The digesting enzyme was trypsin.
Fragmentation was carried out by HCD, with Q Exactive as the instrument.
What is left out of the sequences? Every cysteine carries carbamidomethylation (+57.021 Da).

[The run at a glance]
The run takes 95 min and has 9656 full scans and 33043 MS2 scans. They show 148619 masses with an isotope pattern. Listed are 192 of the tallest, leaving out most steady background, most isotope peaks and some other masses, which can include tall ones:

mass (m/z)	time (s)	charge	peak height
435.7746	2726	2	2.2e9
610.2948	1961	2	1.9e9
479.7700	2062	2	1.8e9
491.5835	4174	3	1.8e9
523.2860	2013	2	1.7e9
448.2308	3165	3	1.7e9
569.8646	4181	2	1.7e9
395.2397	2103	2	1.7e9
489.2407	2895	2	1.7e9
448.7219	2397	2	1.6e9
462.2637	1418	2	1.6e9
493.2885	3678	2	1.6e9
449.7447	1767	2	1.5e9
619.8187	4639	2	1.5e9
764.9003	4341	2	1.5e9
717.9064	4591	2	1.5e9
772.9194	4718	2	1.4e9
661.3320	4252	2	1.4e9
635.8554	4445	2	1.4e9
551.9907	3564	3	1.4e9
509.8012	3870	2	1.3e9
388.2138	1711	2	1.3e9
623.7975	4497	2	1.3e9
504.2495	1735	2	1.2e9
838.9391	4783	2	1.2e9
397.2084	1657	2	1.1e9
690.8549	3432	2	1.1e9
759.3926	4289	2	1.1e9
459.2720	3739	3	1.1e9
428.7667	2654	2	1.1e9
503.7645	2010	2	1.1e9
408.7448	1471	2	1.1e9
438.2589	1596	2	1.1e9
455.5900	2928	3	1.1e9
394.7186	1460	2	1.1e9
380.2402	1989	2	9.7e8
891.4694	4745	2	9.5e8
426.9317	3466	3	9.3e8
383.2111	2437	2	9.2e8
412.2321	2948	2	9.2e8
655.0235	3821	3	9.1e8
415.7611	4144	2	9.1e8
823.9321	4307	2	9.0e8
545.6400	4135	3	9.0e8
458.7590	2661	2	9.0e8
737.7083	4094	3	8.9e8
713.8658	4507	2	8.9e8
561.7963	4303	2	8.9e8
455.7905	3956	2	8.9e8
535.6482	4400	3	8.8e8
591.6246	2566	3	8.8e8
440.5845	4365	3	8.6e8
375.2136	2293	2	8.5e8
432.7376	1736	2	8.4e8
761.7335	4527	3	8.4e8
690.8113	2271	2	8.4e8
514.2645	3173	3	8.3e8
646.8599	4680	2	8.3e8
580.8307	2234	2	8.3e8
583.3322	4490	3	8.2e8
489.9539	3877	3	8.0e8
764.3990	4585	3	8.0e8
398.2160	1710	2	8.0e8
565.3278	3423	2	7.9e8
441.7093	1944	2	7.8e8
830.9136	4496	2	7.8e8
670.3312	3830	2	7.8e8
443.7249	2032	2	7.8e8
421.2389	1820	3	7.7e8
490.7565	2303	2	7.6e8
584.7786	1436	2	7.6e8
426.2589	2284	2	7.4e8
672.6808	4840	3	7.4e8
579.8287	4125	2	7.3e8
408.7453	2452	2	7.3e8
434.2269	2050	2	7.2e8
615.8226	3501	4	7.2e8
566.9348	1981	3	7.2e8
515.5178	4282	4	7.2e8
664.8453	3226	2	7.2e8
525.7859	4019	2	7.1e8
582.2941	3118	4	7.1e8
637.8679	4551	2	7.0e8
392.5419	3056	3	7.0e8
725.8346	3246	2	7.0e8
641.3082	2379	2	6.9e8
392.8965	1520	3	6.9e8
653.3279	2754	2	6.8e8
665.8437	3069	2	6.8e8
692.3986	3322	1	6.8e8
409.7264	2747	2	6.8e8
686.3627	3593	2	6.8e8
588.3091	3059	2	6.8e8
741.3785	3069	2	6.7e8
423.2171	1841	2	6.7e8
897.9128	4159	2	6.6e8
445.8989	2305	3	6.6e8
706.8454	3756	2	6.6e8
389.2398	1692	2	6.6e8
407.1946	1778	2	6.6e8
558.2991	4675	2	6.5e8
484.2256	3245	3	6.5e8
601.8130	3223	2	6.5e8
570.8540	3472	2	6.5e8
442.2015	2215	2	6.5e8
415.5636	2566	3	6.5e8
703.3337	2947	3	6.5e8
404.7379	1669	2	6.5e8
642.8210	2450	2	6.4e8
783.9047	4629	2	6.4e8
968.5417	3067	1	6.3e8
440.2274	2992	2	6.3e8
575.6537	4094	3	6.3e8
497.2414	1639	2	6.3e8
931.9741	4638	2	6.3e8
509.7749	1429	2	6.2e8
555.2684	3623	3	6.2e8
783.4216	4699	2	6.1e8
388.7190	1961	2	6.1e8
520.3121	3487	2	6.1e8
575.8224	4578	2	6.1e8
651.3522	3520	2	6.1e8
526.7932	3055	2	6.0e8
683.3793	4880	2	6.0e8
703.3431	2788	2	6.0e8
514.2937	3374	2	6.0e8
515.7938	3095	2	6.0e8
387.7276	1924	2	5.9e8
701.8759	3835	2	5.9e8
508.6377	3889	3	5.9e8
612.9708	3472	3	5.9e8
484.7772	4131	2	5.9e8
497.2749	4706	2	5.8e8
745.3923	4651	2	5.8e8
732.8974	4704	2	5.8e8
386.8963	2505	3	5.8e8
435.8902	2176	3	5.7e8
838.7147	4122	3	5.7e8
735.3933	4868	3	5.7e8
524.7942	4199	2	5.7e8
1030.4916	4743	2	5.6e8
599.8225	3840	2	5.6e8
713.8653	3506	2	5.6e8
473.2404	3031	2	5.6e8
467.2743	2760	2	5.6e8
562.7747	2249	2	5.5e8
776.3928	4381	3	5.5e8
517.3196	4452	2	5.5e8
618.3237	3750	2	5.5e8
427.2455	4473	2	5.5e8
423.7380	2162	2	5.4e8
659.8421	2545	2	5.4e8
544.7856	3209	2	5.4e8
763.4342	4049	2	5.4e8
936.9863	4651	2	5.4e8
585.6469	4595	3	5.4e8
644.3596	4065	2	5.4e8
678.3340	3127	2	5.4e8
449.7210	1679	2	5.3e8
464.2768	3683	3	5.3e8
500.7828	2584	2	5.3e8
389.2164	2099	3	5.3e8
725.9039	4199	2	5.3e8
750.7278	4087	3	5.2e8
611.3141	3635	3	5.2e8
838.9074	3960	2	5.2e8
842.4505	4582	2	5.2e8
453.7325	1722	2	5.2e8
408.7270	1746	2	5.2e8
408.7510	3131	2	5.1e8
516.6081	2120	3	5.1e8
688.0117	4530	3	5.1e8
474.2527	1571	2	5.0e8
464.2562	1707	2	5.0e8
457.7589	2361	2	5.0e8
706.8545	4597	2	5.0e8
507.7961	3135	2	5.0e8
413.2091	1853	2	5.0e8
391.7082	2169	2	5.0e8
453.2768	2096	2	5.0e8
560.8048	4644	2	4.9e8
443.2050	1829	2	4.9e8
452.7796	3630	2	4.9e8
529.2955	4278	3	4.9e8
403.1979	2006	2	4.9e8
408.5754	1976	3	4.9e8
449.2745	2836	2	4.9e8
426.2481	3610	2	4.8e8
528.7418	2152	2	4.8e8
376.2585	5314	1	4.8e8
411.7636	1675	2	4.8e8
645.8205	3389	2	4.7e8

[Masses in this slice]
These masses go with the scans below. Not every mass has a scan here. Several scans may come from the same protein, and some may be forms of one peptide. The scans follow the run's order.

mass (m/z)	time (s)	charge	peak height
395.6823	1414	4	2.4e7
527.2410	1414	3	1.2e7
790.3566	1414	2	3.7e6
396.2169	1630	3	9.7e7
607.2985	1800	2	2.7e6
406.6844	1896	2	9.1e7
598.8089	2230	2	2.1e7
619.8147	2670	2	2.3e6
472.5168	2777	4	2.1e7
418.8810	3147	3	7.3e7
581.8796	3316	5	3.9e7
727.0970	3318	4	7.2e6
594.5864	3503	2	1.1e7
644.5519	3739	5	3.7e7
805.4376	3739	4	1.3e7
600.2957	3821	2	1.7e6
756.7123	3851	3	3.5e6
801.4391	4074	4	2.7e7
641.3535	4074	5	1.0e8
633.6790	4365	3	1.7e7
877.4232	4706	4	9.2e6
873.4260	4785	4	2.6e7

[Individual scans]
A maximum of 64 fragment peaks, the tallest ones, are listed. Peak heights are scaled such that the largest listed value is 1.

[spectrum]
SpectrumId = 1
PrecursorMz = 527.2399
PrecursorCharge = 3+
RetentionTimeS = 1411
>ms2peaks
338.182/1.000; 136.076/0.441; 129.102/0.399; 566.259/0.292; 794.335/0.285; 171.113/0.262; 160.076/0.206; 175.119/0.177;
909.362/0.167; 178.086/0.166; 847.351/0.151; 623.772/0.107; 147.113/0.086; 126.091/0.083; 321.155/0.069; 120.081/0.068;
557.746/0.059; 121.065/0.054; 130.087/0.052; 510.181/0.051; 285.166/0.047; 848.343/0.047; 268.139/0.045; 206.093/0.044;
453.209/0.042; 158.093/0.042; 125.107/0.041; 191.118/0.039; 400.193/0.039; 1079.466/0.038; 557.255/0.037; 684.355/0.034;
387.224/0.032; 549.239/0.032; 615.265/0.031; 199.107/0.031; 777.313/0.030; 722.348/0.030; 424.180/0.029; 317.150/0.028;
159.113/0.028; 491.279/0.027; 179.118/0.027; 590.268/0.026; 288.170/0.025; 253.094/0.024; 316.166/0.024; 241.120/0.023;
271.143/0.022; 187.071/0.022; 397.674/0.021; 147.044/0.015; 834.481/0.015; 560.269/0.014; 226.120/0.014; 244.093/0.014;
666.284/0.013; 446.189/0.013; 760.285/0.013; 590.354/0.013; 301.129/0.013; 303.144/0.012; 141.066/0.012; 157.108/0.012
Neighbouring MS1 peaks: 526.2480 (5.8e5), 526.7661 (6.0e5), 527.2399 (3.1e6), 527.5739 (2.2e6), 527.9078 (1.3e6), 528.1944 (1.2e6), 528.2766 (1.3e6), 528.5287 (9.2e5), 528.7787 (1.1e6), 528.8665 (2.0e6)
Peak annotations: 136.076 = Imm-Y; 157.108 = y1-H2O; 158.093 = y1-NH3; 175.119 = y1; 178.086 = a1; 244.093 = DQ internal; 253.094 = HD internal; 285.166 = QR internal; 316.166 = b2-H2O; 317.150 = b2-NH3; 321.155 = y2-NH3; 338.182 = y2; 400.193 = DQR internal; 424.180 = y6++; 453.209 = y3; 557.255 = y8-H2O++; 557.746 = y8-NH3++; 566.259 = y8++; 590.268 = y4; 615.265 = y9-NH3++; 623.772 = y9++; 847.351 = y6
Candidate sequences:
- [+42.0106]-YKDQRPCHDYR, probability 0.90

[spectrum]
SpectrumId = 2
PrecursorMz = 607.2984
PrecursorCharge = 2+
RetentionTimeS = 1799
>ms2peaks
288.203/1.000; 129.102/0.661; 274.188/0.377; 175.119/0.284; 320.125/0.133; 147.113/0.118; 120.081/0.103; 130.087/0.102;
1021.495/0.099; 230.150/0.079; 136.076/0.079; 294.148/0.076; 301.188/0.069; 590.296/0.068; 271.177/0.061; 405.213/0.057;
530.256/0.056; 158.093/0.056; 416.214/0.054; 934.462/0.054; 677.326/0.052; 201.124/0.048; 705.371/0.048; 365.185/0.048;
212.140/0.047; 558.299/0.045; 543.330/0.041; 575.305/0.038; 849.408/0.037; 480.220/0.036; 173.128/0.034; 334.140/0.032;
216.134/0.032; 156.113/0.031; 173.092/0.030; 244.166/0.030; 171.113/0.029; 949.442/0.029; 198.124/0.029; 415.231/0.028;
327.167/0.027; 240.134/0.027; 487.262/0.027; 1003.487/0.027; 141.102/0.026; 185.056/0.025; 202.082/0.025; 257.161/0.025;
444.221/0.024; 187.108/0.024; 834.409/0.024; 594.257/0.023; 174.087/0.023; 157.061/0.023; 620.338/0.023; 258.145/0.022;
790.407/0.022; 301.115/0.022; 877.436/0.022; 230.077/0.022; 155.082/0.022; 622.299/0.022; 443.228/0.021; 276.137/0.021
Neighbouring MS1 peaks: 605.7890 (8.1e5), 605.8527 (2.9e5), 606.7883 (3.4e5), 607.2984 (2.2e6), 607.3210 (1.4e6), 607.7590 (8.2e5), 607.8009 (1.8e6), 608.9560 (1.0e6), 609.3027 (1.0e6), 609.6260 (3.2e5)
Peak annotations: 120.081 = Imm-F; 129.102 = y1-H2O; 130.087 = y1-NH3; 147.113 = y1; 198.124 = b2-H2O; 216.134 = b2; 230.150 = y2-CH4SO; 276.137 = y2-H2O; 294.148 = y2; 301.188 = y3-CH4SO; 365.185 = y3; 416.214 = y4-CH4SO; 480.220 = y4; 530.256 = y5-CH4SO; 594.257 = y5; 620.338 = b6; 677.326 = y6-CH4SO; 790.407 = y7-CH4SO; 849.408 = b8; 877.436 = y8-CH4SO; 934.462 = y9-CH4SO; 1003.487 = b10-CH4SO; 1021.495 = y10-CH4SO
Candidate sequences:
- KSGSLFNN[+0.9840]AM[+15.9949]K, probability 0.60
- KSGSLFN[+0.9840]NAM[+15.9949]K, probability 0.05

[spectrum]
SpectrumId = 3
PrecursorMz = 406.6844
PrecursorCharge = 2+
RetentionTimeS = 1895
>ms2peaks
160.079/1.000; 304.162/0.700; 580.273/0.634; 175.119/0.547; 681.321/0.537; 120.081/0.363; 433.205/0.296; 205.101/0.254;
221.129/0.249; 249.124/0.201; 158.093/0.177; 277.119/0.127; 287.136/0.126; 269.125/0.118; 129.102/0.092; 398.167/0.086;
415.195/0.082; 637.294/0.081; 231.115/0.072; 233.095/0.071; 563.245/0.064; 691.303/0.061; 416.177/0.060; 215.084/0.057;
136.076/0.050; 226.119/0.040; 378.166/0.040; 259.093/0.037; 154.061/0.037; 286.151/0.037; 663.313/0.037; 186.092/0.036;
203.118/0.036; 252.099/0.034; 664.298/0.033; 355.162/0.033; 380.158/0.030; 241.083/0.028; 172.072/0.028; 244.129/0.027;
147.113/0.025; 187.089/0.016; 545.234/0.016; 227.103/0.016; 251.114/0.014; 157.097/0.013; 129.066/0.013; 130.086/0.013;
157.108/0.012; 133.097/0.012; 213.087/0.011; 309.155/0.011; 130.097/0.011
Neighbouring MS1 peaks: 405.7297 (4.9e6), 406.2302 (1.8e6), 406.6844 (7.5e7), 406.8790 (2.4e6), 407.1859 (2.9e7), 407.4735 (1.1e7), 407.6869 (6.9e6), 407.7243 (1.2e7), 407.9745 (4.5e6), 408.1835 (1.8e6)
Peak annotations: 129.102 = y1-H2O; 130.086 = y1-NH3; 147.113 = y1; 205.101 = a2; 215.084 = b2-H2O; 233.095 = b2; 244.129 = y2-NH3; 269.125 = TAN-H2O internal; 287.136 = TAN internal; 398.167 = parent-NH3++; 563.245 = y5-NH3; 580.273 = y5; 663.313 = y6-H2O; 664.298 = y6-NH3; 681.321 = y6
Candidate sequences:
- MTM[+15.9949]TANK, probability 0.35

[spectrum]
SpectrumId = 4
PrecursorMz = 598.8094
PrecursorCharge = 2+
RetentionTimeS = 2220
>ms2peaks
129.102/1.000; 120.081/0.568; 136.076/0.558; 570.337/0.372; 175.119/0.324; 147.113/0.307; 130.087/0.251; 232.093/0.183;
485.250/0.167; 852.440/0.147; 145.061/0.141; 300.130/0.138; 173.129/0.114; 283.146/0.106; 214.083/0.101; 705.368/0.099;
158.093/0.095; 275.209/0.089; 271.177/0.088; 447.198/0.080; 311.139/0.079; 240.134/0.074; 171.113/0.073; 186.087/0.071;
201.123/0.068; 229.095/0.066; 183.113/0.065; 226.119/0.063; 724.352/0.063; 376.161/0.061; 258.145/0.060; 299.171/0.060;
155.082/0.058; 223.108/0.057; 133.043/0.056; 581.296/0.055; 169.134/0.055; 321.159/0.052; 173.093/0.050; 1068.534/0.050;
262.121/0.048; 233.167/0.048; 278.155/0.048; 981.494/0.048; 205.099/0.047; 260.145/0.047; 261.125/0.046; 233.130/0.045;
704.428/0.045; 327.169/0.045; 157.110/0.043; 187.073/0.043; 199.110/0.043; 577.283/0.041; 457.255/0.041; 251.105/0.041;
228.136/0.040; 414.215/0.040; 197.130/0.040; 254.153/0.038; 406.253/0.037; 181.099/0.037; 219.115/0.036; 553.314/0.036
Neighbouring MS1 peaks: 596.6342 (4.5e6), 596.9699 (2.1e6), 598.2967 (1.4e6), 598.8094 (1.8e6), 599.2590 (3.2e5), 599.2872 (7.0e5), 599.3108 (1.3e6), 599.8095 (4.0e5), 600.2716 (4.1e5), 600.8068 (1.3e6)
Peak annotations: no ion series assigned
Candidate sequences: no peptide assigned

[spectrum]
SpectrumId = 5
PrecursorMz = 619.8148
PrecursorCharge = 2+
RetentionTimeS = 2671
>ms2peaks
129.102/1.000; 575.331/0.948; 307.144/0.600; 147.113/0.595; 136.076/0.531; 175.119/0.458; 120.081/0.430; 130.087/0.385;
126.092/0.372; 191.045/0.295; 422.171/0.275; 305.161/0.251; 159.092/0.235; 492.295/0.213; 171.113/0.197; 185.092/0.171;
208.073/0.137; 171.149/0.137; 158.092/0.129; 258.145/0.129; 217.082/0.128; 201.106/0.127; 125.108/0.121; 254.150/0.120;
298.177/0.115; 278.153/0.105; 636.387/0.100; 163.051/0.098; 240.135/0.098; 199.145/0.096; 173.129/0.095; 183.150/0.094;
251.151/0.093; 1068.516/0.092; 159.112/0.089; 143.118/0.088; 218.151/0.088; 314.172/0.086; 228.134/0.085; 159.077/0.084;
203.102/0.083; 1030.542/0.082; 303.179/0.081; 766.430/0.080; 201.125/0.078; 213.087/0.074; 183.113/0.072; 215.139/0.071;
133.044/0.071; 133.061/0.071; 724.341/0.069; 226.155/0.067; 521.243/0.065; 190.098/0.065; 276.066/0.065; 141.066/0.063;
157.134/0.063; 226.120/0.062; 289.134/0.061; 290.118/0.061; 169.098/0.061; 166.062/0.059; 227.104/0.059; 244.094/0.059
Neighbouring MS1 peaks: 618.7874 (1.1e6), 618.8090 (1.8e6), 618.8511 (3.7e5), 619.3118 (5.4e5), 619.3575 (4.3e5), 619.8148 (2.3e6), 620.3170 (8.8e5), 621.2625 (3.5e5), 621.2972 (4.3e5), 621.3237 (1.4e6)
Peak annotations: 120.081 = Imm-F; 129.102 = y1-H2O; 130.087 = y1-NH3; 143.118 = a1; 147.113 = y1; 171.113 = b1; 240.135 = b2-H2O; 258.145 = b2; 278.153 = y2; 724.341 = y6; 1068.516 = y10
Candidate sequences:
- [+42.0106]-KSGSLFNNAMK, probability 0.85

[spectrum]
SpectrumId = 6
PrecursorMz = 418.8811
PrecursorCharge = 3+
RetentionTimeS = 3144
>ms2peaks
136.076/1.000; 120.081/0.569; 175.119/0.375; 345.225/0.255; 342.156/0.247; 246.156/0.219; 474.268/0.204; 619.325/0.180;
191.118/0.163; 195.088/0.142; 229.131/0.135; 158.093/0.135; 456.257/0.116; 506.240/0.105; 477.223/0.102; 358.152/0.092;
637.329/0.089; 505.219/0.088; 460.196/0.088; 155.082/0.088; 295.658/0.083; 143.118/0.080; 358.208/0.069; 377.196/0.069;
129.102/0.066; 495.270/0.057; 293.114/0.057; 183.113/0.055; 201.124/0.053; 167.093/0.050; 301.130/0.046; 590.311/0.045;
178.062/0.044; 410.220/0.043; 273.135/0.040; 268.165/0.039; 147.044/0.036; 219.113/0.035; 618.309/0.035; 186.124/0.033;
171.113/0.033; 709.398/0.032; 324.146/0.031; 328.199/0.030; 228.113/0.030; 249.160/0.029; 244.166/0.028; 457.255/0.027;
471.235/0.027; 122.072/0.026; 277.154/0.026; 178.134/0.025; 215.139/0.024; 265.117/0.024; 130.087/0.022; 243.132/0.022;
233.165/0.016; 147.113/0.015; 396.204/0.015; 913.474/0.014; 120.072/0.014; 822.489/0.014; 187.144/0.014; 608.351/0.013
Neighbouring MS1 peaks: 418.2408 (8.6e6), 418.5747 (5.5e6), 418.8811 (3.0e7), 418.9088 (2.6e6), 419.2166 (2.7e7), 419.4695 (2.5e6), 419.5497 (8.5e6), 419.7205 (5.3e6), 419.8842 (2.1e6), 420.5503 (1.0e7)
Peak annotations: 120.081 = Imm-F; 136.076 = Imm-Y; 143.118 = VA-CO internal; 158.093 = y1-NH3; 167.093 = GH-CO internal; 171.113 = VA internal; 175.119 = y1; 195.088 = GH internal; 229.131 = y2-NH3; 246.156 = y2; 249.160 = YL-CO internal; 265.117 = YE-CO internal; 273.135 = HY-CO internal; 277.154 = YL internal; 293.114 = YE internal; 301.130 = HY internal; 324.146 = b3-H2O; 328.199 = y3-NH3; 342.156 = b3; 345.225 = y3; 358.152 = GHY internal; 456.257 = y4-H2O; 471.235 = GHYL internal; 474.268 = y4; 477.223 = a4; 505.219 = b4; 590.311 = a5; 618.309 = b5; 619.325 = y5-H2O; 637.329 = y5; 913.474 = y7
Candidate sequences:
- FGHYLYEVAR, probability 0.99

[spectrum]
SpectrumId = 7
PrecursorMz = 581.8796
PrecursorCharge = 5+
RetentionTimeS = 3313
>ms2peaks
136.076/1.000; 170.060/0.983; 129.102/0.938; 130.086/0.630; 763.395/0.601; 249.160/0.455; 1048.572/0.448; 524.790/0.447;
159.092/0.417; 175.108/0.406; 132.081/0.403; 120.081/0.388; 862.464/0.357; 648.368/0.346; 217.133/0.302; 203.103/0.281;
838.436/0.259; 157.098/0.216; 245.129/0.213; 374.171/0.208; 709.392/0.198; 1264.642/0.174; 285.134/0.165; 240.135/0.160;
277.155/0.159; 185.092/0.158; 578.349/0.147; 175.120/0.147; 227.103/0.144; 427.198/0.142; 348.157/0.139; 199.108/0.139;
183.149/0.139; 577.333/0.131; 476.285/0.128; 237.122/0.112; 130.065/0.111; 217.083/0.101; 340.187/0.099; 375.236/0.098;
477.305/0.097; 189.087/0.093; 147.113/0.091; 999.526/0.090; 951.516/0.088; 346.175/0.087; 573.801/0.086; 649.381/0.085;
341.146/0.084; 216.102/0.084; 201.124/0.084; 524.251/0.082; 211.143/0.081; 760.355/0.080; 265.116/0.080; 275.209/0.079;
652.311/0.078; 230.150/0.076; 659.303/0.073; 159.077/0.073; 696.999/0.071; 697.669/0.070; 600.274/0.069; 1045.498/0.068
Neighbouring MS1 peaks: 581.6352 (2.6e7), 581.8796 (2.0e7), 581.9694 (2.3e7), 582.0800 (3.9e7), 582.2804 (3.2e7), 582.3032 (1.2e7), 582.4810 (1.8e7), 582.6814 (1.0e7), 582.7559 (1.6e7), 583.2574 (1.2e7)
Peak annotations: 120.081 = Imm-F; 159.092 = Imm-W; 175.120 = y1; 341.146 = PEN internal; 374.171 = PFE internal; 375.236 = y3; 427.198 = b3-NH3; 476.285 = y4; 524.251 = b4-NH3; 573.801 = y10++; 577.333 = y5; 648.368 = y6; 696.999 = y18+++; 760.355 = y13++; 763.395 = y7; 862.464 = y8; 999.526 = y9
Candidate sequences:
- WEKPFEPENTKEEDFHVDATTTVR, probability 0.90
Probably mixed in: TTYLSEPLEMTTTKK (3+), giving 147.113 = y1; 203.103 = b2; 275.209 = y2; 477.305 = y4; 578.349 = y5; 709.392 = y6; 838.436 = y7; 951.516 = y8; 1048.572 = y9; 1264.642 = y11

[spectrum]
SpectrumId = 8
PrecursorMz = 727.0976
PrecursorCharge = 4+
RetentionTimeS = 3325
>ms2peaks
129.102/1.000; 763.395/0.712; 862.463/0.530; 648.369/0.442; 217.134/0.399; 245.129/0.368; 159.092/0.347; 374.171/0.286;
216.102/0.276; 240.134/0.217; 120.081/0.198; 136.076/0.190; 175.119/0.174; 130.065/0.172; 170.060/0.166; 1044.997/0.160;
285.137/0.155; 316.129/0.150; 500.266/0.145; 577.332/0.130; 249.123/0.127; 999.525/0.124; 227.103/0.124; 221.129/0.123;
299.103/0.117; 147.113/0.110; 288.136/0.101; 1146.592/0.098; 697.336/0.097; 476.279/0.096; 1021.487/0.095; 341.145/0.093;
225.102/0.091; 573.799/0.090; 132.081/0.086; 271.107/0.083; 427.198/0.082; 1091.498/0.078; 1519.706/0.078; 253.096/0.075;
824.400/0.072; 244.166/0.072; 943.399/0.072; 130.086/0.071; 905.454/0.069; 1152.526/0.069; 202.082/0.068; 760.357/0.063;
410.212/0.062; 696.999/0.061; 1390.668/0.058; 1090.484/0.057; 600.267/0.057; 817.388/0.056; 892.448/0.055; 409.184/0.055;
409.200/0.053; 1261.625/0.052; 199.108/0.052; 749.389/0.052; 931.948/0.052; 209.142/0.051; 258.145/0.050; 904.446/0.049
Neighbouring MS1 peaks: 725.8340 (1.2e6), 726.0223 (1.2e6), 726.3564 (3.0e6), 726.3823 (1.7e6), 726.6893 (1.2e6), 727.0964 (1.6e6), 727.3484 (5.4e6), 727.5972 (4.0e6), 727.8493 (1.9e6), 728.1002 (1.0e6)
The same neutral mass as scan 7, in a different charge state and at about the same time. Shared peaks include that scan's y5, y6, y7, y8, y9, y10++, y13++ and y18+++.
Peak annotations: 120.081 = Imm-F; 159.092 = Imm-W; 175.119 = y1; 199.108 = EP-CO internal; 217.134 = PF-CO internal; 227.103 = EP internal; 240.134 = EK-H2O internal; 245.129 = PF internal; 258.145 = EK internal; 285.137 = FH internal; 288.136 = a2; 316.129 = b2; 341.145 = PEN internal; 374.171 = PFE internal; 409.200 = b6++; 427.198 = b3-NH3; 476.279 = y4; 500.266 = y9++; 573.799 = y10++; 577.332 = y5; 600.267 = PFEPE internal; 648.369 = y6; 696.999 = y18+++; 697.336 = y18+++ iso1; 760.357 = y13++; 763.395 = y7; 817.388 = b6; 824.400 = y14++; 862.463 = y8; 931.948 = y16++; 999.525 = y9; 1044.997 = y18++; 1146.592 = y10; 1261.625 = y11; 1390.668 = y12; 1519.706 = y13
Candidate sequences:
- WEKPFEPENTKEEDFHVDATTTVR, probability 0.99

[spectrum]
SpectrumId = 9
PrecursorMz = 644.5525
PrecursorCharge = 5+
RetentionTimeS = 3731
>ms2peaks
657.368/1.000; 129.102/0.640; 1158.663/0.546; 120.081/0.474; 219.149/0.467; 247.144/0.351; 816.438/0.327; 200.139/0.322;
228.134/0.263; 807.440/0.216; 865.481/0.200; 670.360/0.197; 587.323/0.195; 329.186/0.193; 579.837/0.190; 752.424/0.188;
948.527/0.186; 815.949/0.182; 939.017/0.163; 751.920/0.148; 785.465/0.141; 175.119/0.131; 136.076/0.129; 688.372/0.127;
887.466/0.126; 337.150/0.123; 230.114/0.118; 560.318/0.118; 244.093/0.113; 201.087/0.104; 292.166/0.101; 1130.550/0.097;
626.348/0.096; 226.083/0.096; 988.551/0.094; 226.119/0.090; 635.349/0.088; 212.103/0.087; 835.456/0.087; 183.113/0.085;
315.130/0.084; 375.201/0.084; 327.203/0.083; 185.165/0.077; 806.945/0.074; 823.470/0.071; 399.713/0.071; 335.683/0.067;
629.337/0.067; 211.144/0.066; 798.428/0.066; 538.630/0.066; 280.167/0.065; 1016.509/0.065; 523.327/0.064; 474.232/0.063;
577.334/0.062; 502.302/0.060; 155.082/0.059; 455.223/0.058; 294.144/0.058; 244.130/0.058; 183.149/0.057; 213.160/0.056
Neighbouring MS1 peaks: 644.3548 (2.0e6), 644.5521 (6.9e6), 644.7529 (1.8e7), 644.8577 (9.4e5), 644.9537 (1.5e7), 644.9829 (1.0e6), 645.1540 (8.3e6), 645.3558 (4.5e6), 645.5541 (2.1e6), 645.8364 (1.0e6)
Peak annotations: 120.081 = Imm-F; 136.076 = Imm-Y; 155.082 = PG internal; 175.119 = y1; 183.149 = PI-CO internal; 185.165 = IV-CO internal; 200.139 = NI-CO internal; 201.087 = AE internal; 211.144 = PI internal; 212.103 = TQ-H2O internal; 213.160 = IV internal; 219.149 = VF-CO internal; 226.083 = EN-H2O internal; 228.134 = NI internal; 230.114 = TQ internal; 244.093 = EN internal; 244.130 = DK internal; 247.144 = VF internal; 292.166 = YK internal; 315.130 = AEN internal; 327.203 = NIV internal; 329.186 = y6++; 335.683 = b6-H2O++; 375.201 = FVQ internal; 399.713 = b7-H2O++; 502.302 = KPIY internal; 523.327 = b5-CH4SO; 560.318 = y5; 579.837 = y10++; 587.323 = b5; 626.348 = y16+++; 657.368 = y6; 670.360 = b6-H2O; 688.372 = b6; 751.920 = y13++; 752.424 = y13++ iso1; 785.465 = y7; 806.945 = y14-H2O++; 807.440 = y14-NH3++; 815.949 = y14++; 816.438 = b7; 823.470 = b8-CH4SO; 865.481 = y15++; 887.466 = b8; 939.017 = y16++; 948.527 = y8; 988.551 = y17++; 1016.509 = b9; 1130.550 = b10; 1158.663 = y10
Candidate sequences:
- KPM[+15.9949]TITQAENIVFVQTDKPIYKPGQTVR, probability 0.99

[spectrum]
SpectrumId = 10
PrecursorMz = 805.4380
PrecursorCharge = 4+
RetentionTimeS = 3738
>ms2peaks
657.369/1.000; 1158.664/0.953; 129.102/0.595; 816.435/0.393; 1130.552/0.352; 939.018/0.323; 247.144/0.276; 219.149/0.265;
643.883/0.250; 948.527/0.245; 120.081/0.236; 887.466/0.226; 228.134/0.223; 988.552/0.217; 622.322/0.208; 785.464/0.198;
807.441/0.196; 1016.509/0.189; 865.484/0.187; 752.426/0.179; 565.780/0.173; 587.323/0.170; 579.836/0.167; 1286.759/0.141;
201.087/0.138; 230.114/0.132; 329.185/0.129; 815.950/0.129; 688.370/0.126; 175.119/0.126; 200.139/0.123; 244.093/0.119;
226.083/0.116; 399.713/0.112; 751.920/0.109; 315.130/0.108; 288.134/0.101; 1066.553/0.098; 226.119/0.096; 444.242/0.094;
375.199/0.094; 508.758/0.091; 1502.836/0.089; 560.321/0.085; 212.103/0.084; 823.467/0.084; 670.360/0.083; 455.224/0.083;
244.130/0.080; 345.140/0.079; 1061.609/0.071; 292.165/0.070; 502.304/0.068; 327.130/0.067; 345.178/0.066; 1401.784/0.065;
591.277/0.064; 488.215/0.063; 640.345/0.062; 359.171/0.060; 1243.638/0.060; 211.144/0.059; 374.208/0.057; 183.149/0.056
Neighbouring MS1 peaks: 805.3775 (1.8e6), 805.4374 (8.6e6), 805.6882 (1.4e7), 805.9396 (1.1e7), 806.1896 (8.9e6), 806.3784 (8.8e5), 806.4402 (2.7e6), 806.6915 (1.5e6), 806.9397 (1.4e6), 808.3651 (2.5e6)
The same neutral mass as scan 9, in a different charge state and at about the same time. Recurring here: scan 9's y8, y10, y10++, y13++, y14++, y15++, y16++ and y17++.
Peak annotations: 120.081 = Imm-F; 175.119 = y1; 183.149 = PI-CO internal; 200.139 = NI-CO internal; 201.087 = AE internal; 211.144 = PI internal; 212.103 = TQ-H2O internal; 219.149 = VF-CO internal; 226.083 = EN-H2O internal; 228.134 = NI internal; 230.114 = TQ internal; 244.093 = EN internal; 244.130 = DK internal; 247.144 = VF internal; 292.165 = YK internal; 315.130 = AEN internal; 327.130 = QTD-H2O internal; 329.185 = y6++; 345.140 = QTD internal; 345.178 = TDK internal; 374.208 = PIY internal; 399.713 = b7-H2O++; 502.304 = KPIY internal; 508.758 = b9++; 560.321 = y5; 565.780 = b10++; 579.836 = y10++; 587.323 = b5; 622.322 = b11++; 640.345 = y6-NH3; 643.883 = y11++; 657.369 = y6; 670.360 = b6-H2O; 688.370 = b6; 751.920 = y13++; 752.426 = b7-CH4SO; 785.464 = y7; 807.441 = y14-NH3++; 815.950 = y14++; 816.435 = b7; 823.467 = b8-CH4SO; 865.484 = y15++; 887.466 = b8; 939.018 = y16++; 948.527 = y8; 988.552 = y17++; 1016.509 = b9; 1061.609 = y9; 1066.553 = b10-CH4SO; 1130.552 = b10; 1158.664 = y10; 1243.638 = b11; 1286.759 = y11; 1401.784 = y12; 1502.836 = y13
Candidate sequences:
- KPM[+15.9949]TITQAENIVFVQTDKPIYKPGQTVR, probability 0.99

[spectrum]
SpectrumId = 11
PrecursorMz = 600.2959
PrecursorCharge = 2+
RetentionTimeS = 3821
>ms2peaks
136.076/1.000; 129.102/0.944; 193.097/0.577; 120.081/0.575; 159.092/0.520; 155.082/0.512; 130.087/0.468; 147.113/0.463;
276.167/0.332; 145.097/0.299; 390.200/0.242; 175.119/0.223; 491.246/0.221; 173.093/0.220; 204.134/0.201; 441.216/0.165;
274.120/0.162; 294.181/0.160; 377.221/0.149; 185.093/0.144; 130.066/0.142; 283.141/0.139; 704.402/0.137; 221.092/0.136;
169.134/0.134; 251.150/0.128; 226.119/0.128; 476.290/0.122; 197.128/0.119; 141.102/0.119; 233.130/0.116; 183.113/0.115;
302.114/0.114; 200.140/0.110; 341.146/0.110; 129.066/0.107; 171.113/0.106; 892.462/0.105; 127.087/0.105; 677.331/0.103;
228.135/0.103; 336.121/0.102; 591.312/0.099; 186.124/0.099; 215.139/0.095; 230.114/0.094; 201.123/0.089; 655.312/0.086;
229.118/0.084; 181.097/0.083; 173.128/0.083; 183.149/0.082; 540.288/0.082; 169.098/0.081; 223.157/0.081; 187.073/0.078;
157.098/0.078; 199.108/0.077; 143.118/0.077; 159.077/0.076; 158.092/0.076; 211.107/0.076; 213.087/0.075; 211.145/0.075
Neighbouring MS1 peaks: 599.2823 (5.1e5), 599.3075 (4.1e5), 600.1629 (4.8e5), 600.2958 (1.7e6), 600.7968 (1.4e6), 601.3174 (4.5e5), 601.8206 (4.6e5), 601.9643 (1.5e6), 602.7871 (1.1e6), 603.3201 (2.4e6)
Peak annotations: 120.081 = Imm-F; 129.102 = y1-H2O; 130.087 = y1-NH3; 145.097 = a2; 147.113 = y1; 155.082 = b2-H2O; 173.093 = b2; 226.119 = b3-H2O; 230.114 = TAG internal; 283.141 = b4-H2O; 294.181 = y2; 377.221 = y3-CH4SO; 441.216 = y3; 476.290 = y4-CH4SO; 540.288 = y4; 591.312 = y5-CH4SO; 655.312 = y5; 704.402 = y6-CH4SO; 892.462 = y8-CH4SO
Candidate sequences:
- ATAGMLDVM[+15.9949]FK, probability 0.99
Probably mixed in: GYDWWTGEGK (2+), giving 204.134 = y2; 221.092 = b2; 336.121 = b3; 390.200 = y4; 491.246 = y5; 677.331 = y6

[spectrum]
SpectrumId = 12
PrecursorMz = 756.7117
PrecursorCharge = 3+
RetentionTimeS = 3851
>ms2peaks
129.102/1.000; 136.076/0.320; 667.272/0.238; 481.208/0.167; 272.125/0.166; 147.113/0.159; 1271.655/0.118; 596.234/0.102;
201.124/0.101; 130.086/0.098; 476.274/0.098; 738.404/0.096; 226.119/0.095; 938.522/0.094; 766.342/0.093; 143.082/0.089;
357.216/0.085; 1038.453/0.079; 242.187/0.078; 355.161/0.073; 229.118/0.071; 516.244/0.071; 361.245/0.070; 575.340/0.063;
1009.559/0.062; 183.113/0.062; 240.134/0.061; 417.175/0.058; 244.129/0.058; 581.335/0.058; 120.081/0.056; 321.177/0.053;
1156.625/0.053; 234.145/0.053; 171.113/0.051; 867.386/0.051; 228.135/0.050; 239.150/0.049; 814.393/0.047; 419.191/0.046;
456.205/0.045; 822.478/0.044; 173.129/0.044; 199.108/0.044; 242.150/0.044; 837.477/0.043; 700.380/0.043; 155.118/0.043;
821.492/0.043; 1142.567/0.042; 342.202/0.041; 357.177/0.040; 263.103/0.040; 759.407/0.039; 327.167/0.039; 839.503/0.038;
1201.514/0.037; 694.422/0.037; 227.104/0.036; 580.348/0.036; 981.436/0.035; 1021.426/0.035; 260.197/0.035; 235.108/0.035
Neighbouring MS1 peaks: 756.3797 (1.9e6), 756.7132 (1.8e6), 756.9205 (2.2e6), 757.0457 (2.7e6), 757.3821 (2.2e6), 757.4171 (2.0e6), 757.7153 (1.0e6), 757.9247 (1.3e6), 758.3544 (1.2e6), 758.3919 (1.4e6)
Peak annotations: 120.081 = b2-H2O++; 129.102 = y1-H2O; 130.086 = y1-NH3; 136.076 = Imm-Y; 147.113 = y1; 234.145 = y2; 239.150 = b2-H2O; 240.134 = b2-NH3; 321.177 = y3; 342.202 = LLD internal; 357.177 = DLQ internal; 481.208 = y4; 580.348 = b5-H2O; 581.335 = b5-NH3; 596.234 = y5; 667.272 = y6; 766.342 = y7; 821.492 = b7-H2O; 822.478 = b7-NH3; 839.503 = b7; 867.386 = y8; 981.436 = y9; 1021.426 = y10-NH3; 1038.453 = y10; 1201.514 = y11
Candidate sequences:
- QKLLDLQVEYGNTVADCSSK, probability 0.99
Probably mixed in: IKDFATVYVDTIK (2+), giving 242.187 = b2; 260.197 = y2; 357.216 = b3; 361.245 = y3; 476.274 = y4; 575.340 = y5; 738.404 = y6; 837.477 = y7; 938.522 = y8; 1009.559 = y9; 1156.625 = y10; 1271.655 = y11

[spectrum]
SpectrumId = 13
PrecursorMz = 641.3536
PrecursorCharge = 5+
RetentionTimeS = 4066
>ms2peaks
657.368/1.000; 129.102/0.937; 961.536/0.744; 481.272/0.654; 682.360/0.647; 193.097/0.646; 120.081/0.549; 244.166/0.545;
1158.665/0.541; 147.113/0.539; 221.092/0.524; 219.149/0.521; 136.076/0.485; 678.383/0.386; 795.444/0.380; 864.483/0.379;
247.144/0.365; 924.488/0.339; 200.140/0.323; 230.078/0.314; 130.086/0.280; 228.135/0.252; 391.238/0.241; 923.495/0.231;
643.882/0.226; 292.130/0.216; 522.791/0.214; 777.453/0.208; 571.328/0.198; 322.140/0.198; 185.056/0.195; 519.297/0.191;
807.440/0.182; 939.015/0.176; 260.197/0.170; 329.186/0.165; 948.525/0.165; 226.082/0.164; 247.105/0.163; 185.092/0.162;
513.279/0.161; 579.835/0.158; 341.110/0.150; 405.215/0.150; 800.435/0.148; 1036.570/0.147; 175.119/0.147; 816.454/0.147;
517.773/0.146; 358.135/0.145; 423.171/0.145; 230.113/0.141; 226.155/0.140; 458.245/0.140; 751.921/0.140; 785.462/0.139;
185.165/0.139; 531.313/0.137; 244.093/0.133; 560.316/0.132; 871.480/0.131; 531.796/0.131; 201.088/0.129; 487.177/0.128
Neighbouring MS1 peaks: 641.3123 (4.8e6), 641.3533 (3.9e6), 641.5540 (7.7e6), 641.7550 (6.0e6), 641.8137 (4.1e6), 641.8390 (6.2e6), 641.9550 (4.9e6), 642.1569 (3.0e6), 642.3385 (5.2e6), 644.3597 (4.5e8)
Relative to scan 10, the neutral mass is about 15.99 Da lighter. The peaks in common include scan 10's y6++, y7, y8, y10, y10++, y11++, y13++ and y16++. Moved by the same mass: scan 10's b5 to 571.328, b7 to 800.435, b8 to 871.480.
Peak annotations: 120.081 = Imm-F; 136.076 = Imm-Y; 175.119 = y1; 226.155 = b2; 329.186 = y6++; 458.245 = b4; 522.791 = y9-NH3++; 531.313 = y9++; 560.316 = y5; 571.328 = b5; 579.835 = y10++; 643.882 = y11++; 657.368 = y6; 682.360 = b18+++; 751.921 = y13++; 785.462 = y7; 800.435 = b7; 807.440 = y14-NH3++; 871.480 = b8; 939.015 = y16++; 948.525 = y8; 1036.570 = y18-NH3++; 1158.665 = y10
Candidate sequences:
- KPMTITQAENIVFVQTDKPIYKPGQTVR, probability 0.99

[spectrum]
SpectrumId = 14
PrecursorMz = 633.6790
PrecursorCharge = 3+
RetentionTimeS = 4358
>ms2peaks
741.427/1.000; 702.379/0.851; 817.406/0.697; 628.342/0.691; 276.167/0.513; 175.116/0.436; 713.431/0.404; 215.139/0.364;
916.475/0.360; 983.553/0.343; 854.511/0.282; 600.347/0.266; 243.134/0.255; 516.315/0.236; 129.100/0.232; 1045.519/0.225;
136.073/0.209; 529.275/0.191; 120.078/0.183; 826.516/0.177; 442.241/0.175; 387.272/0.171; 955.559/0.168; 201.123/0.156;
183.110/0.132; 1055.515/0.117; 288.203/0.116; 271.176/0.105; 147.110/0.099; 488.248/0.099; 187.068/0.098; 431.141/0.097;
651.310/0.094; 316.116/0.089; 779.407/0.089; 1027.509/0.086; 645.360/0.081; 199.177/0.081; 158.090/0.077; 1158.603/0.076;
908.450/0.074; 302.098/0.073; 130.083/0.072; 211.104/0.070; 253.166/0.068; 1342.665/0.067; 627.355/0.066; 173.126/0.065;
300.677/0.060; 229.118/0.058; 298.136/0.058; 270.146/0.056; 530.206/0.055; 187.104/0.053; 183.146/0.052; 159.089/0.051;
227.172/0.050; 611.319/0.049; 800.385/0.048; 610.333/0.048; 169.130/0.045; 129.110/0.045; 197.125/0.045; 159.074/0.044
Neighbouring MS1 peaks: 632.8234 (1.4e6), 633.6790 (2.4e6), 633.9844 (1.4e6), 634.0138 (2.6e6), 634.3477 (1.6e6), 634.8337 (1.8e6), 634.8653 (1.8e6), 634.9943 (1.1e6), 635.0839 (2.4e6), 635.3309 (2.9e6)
Peak annotations: 201.123 = EV-CO internal; 215.139 = LE-CO internal; 229.118 = EV internal; 243.134 = LE internal; 253.166 = b2-NH3; 271.176 = y2-NH3; 288.203 = y2; 302.098 = DGE internal; 316.116 = GEE internal; 387.272 = y3; 431.141 = DGEE internal; 442.241 = b4; 516.315 = y4; 529.275 = b5; 600.347 = a6; 610.333 = b6-H2O; 611.319 = b6-NH3; 628.342 = b6; 645.360 = y5; 702.379 = y6; 713.431 = a7; 741.427 = b7; 800.385 = y7-NH3; 817.406 = y7; 826.516 = a8; 854.511 = b8; 916.475 = y8; 955.559 = a9; 983.553 = b9; 1027.509 = y9-H2O; 1045.519 = y9; 1158.603 = y10
Candidate sequences:
- IRGDSVLLEVDGEEVLR, probability 0.99

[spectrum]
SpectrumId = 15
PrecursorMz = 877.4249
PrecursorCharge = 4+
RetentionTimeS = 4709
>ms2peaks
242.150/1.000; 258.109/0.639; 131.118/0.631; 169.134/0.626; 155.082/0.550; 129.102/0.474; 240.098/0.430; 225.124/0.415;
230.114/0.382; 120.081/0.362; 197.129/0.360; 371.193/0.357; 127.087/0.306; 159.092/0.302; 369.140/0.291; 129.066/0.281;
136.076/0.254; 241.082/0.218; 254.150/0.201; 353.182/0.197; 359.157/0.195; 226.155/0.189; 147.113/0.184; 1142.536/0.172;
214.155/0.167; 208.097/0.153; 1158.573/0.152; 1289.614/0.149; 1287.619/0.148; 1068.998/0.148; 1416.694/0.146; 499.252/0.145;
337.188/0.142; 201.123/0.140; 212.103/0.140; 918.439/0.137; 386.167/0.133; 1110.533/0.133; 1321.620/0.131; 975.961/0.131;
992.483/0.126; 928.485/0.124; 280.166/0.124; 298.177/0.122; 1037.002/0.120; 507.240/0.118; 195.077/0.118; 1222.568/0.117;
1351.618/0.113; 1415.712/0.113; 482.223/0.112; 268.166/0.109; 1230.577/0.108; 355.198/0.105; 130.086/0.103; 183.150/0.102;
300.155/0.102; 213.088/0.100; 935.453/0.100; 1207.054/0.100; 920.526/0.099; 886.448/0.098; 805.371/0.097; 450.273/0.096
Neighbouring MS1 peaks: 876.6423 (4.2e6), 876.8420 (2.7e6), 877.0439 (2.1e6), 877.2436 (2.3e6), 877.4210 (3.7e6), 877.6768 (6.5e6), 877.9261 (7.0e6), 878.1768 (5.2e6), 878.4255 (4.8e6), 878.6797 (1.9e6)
Peak annotations: 120.081 = Imm-F; 129.102 = y1-H2O; 130.086 = y1-NH3; 147.113 = y1; 159.092 = Imm-W; 214.155 = a2; 225.124 = b2-NH3; 242.150 = b2; 254.150 = GPV internal; 268.166 = LGP internal; 280.166 = PVT-H2O internal; 298.177 = PVT internal; 300.155 = EGL internal; 353.182 = b3-H2O; 355.198 = GPVT internal; 359.157 = TQE internal; 371.193 = b3; 386.167 = QEQ internal; 482.223 = b4-NH3; 499.252 = b4; 886.448 = y15-CH4SO++; 918.439 = y15++; 928.485 = y8-CH4SO; 975.961 = y16++; 992.483 = y8; 1037.002 = y17-CH4SO++; 1068.998 = y17++; 1110.533 = y18-CH4SO++; 1142.536 = y18++; 1158.573 = y10-CH4SO; 1207.054 = y19++; 1222.568 = y10; 1287.619 = y11-CH4SO; 1351.618 = y11; 1415.712 = y12-CH4SO
Candidate sequences:
- LQEQLGPVTQEFWDNLEKETEGLREEM[+15.9949]NK, probability 0.99

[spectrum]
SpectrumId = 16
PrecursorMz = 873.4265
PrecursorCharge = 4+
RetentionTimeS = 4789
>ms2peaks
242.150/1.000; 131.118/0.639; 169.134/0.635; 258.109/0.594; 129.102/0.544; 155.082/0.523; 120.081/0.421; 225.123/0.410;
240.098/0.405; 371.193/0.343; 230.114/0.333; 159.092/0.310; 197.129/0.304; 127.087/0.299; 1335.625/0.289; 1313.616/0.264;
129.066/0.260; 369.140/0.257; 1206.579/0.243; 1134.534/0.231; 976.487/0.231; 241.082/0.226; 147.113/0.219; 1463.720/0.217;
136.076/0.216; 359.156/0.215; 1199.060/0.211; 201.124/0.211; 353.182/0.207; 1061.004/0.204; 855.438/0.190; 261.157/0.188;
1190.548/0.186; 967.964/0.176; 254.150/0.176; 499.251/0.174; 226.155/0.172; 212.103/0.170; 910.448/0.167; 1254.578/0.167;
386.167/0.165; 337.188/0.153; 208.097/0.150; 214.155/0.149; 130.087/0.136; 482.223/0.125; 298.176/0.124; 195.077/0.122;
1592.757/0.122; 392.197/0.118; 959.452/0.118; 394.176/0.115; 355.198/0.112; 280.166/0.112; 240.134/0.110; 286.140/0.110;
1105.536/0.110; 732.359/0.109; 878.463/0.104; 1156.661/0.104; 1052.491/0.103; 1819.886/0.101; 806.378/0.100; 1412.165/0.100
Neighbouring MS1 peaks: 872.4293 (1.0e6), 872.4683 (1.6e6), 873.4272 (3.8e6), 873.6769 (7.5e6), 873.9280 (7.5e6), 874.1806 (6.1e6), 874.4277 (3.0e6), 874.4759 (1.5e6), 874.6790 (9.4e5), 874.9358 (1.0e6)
Relative to scan 15, the neutral mass is about 15.99 Da lighter. Shared peaks include scan 15's b2, b3, b4 and y1. Moved by the same mass, divided by the ion's charge: scan 15's y8 to 976.487, y10 to 1206.579, y11 to 1335.625, y15++ to 910.448, y16++ to 967.964.
Peak annotations: 120.081 = Imm-F; 127.087 = GP-CO internal; 129.102 = y1-H2O; 130.087 = y1-NH3; 147.113 = y1; 155.082 = GP internal; 159.092 = Imm-W; 169.134 = PV-CO internal; 197.129 = PV internal; 201.124 = VT internal; 212.103 = TQ-H2O internal; 214.155 = a2; 225.123 = b2-NH3; 230.114 = TQ internal; 240.098 = QE-H2O internal; 242.150 = b2; 254.150 = GPV internal; 258.109 = QE internal; 261.157 = y2; 280.166 = PVT-H2O internal; 298.176 = PVT internal; 353.182 = b3-H2O; 355.198 = GPVT internal; 359.156 = TQE internal; 371.193 = b3; 386.167 = QEQ internal; 392.197 = y3; 482.223 = b4-NH3; 499.251 = b4; 732.359 = y12++; 806.378 = y6; 910.448 = y15++; 959.452 = y8-NH3; 967.964 = y16++; 976.487 = y8; 1052.491 = y17-NH3++; 1061.004 = y17++; 1105.536 = y9; 1134.534 = y18++; 1190.548 = y19-NH3++; 1199.060 = y19++; 1206.579 = y10; 1254.578 = y20-NH3++; 1313.616 = y21++; 1335.625 = y11; 1463.720 = y12; 1592.757 = y13; 1819.886 = y15
Candidate sequences:
- LQEQLGPVTQEFWDNLEKETEGLREEMNK, probability 0.99

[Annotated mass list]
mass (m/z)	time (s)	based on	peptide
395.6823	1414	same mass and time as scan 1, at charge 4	[+42.0106]-YKDQRPCHDYR
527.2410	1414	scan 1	[+42.0106]-YKDQRPCHDYR
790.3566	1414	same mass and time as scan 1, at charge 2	[+42.0106]-YKDQRPCHDYR
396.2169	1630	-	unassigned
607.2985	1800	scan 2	KSGSLFNN[+0.9840]AM[+15.9949]K (uncertain)
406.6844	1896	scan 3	MTM[+15.9949]TANK (only a guess)
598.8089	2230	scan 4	unassigned
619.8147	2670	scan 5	[+42.0106]-KSGSLFNNAMK
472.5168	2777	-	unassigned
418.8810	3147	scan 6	FGHYLYEVAR
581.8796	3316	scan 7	WEKPFEPENTKEEDFHVDATTTVR
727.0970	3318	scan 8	WEKPFEPENTKEEDFHVDATTTVR
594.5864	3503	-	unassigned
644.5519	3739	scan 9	KPM[+15.9949]TITQAENIVFVQTDKPIYKPGQTVR
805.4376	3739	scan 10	KPM[+15.9949]TITQAENIVFVQTDKPIYKPGQTVR
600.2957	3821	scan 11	ATAGMLDVM[+15.9949]FK
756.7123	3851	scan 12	QKLLDLQVEYGNTVADCSSK
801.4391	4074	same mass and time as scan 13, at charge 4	KPMTITQAENIVFVQTDKPIYKPGQTVR
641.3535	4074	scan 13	KPMTITQAENIVFVQTDKPIYKPGQTVR
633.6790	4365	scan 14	IRGDSVLLEVDGEEVLR
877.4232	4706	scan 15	LQEQLGPVTQEFWDNLEKETEGLREEM[+15.9949]NK
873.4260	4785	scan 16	LQEQLGPVTQEFWDNLEKETEGLREEMNK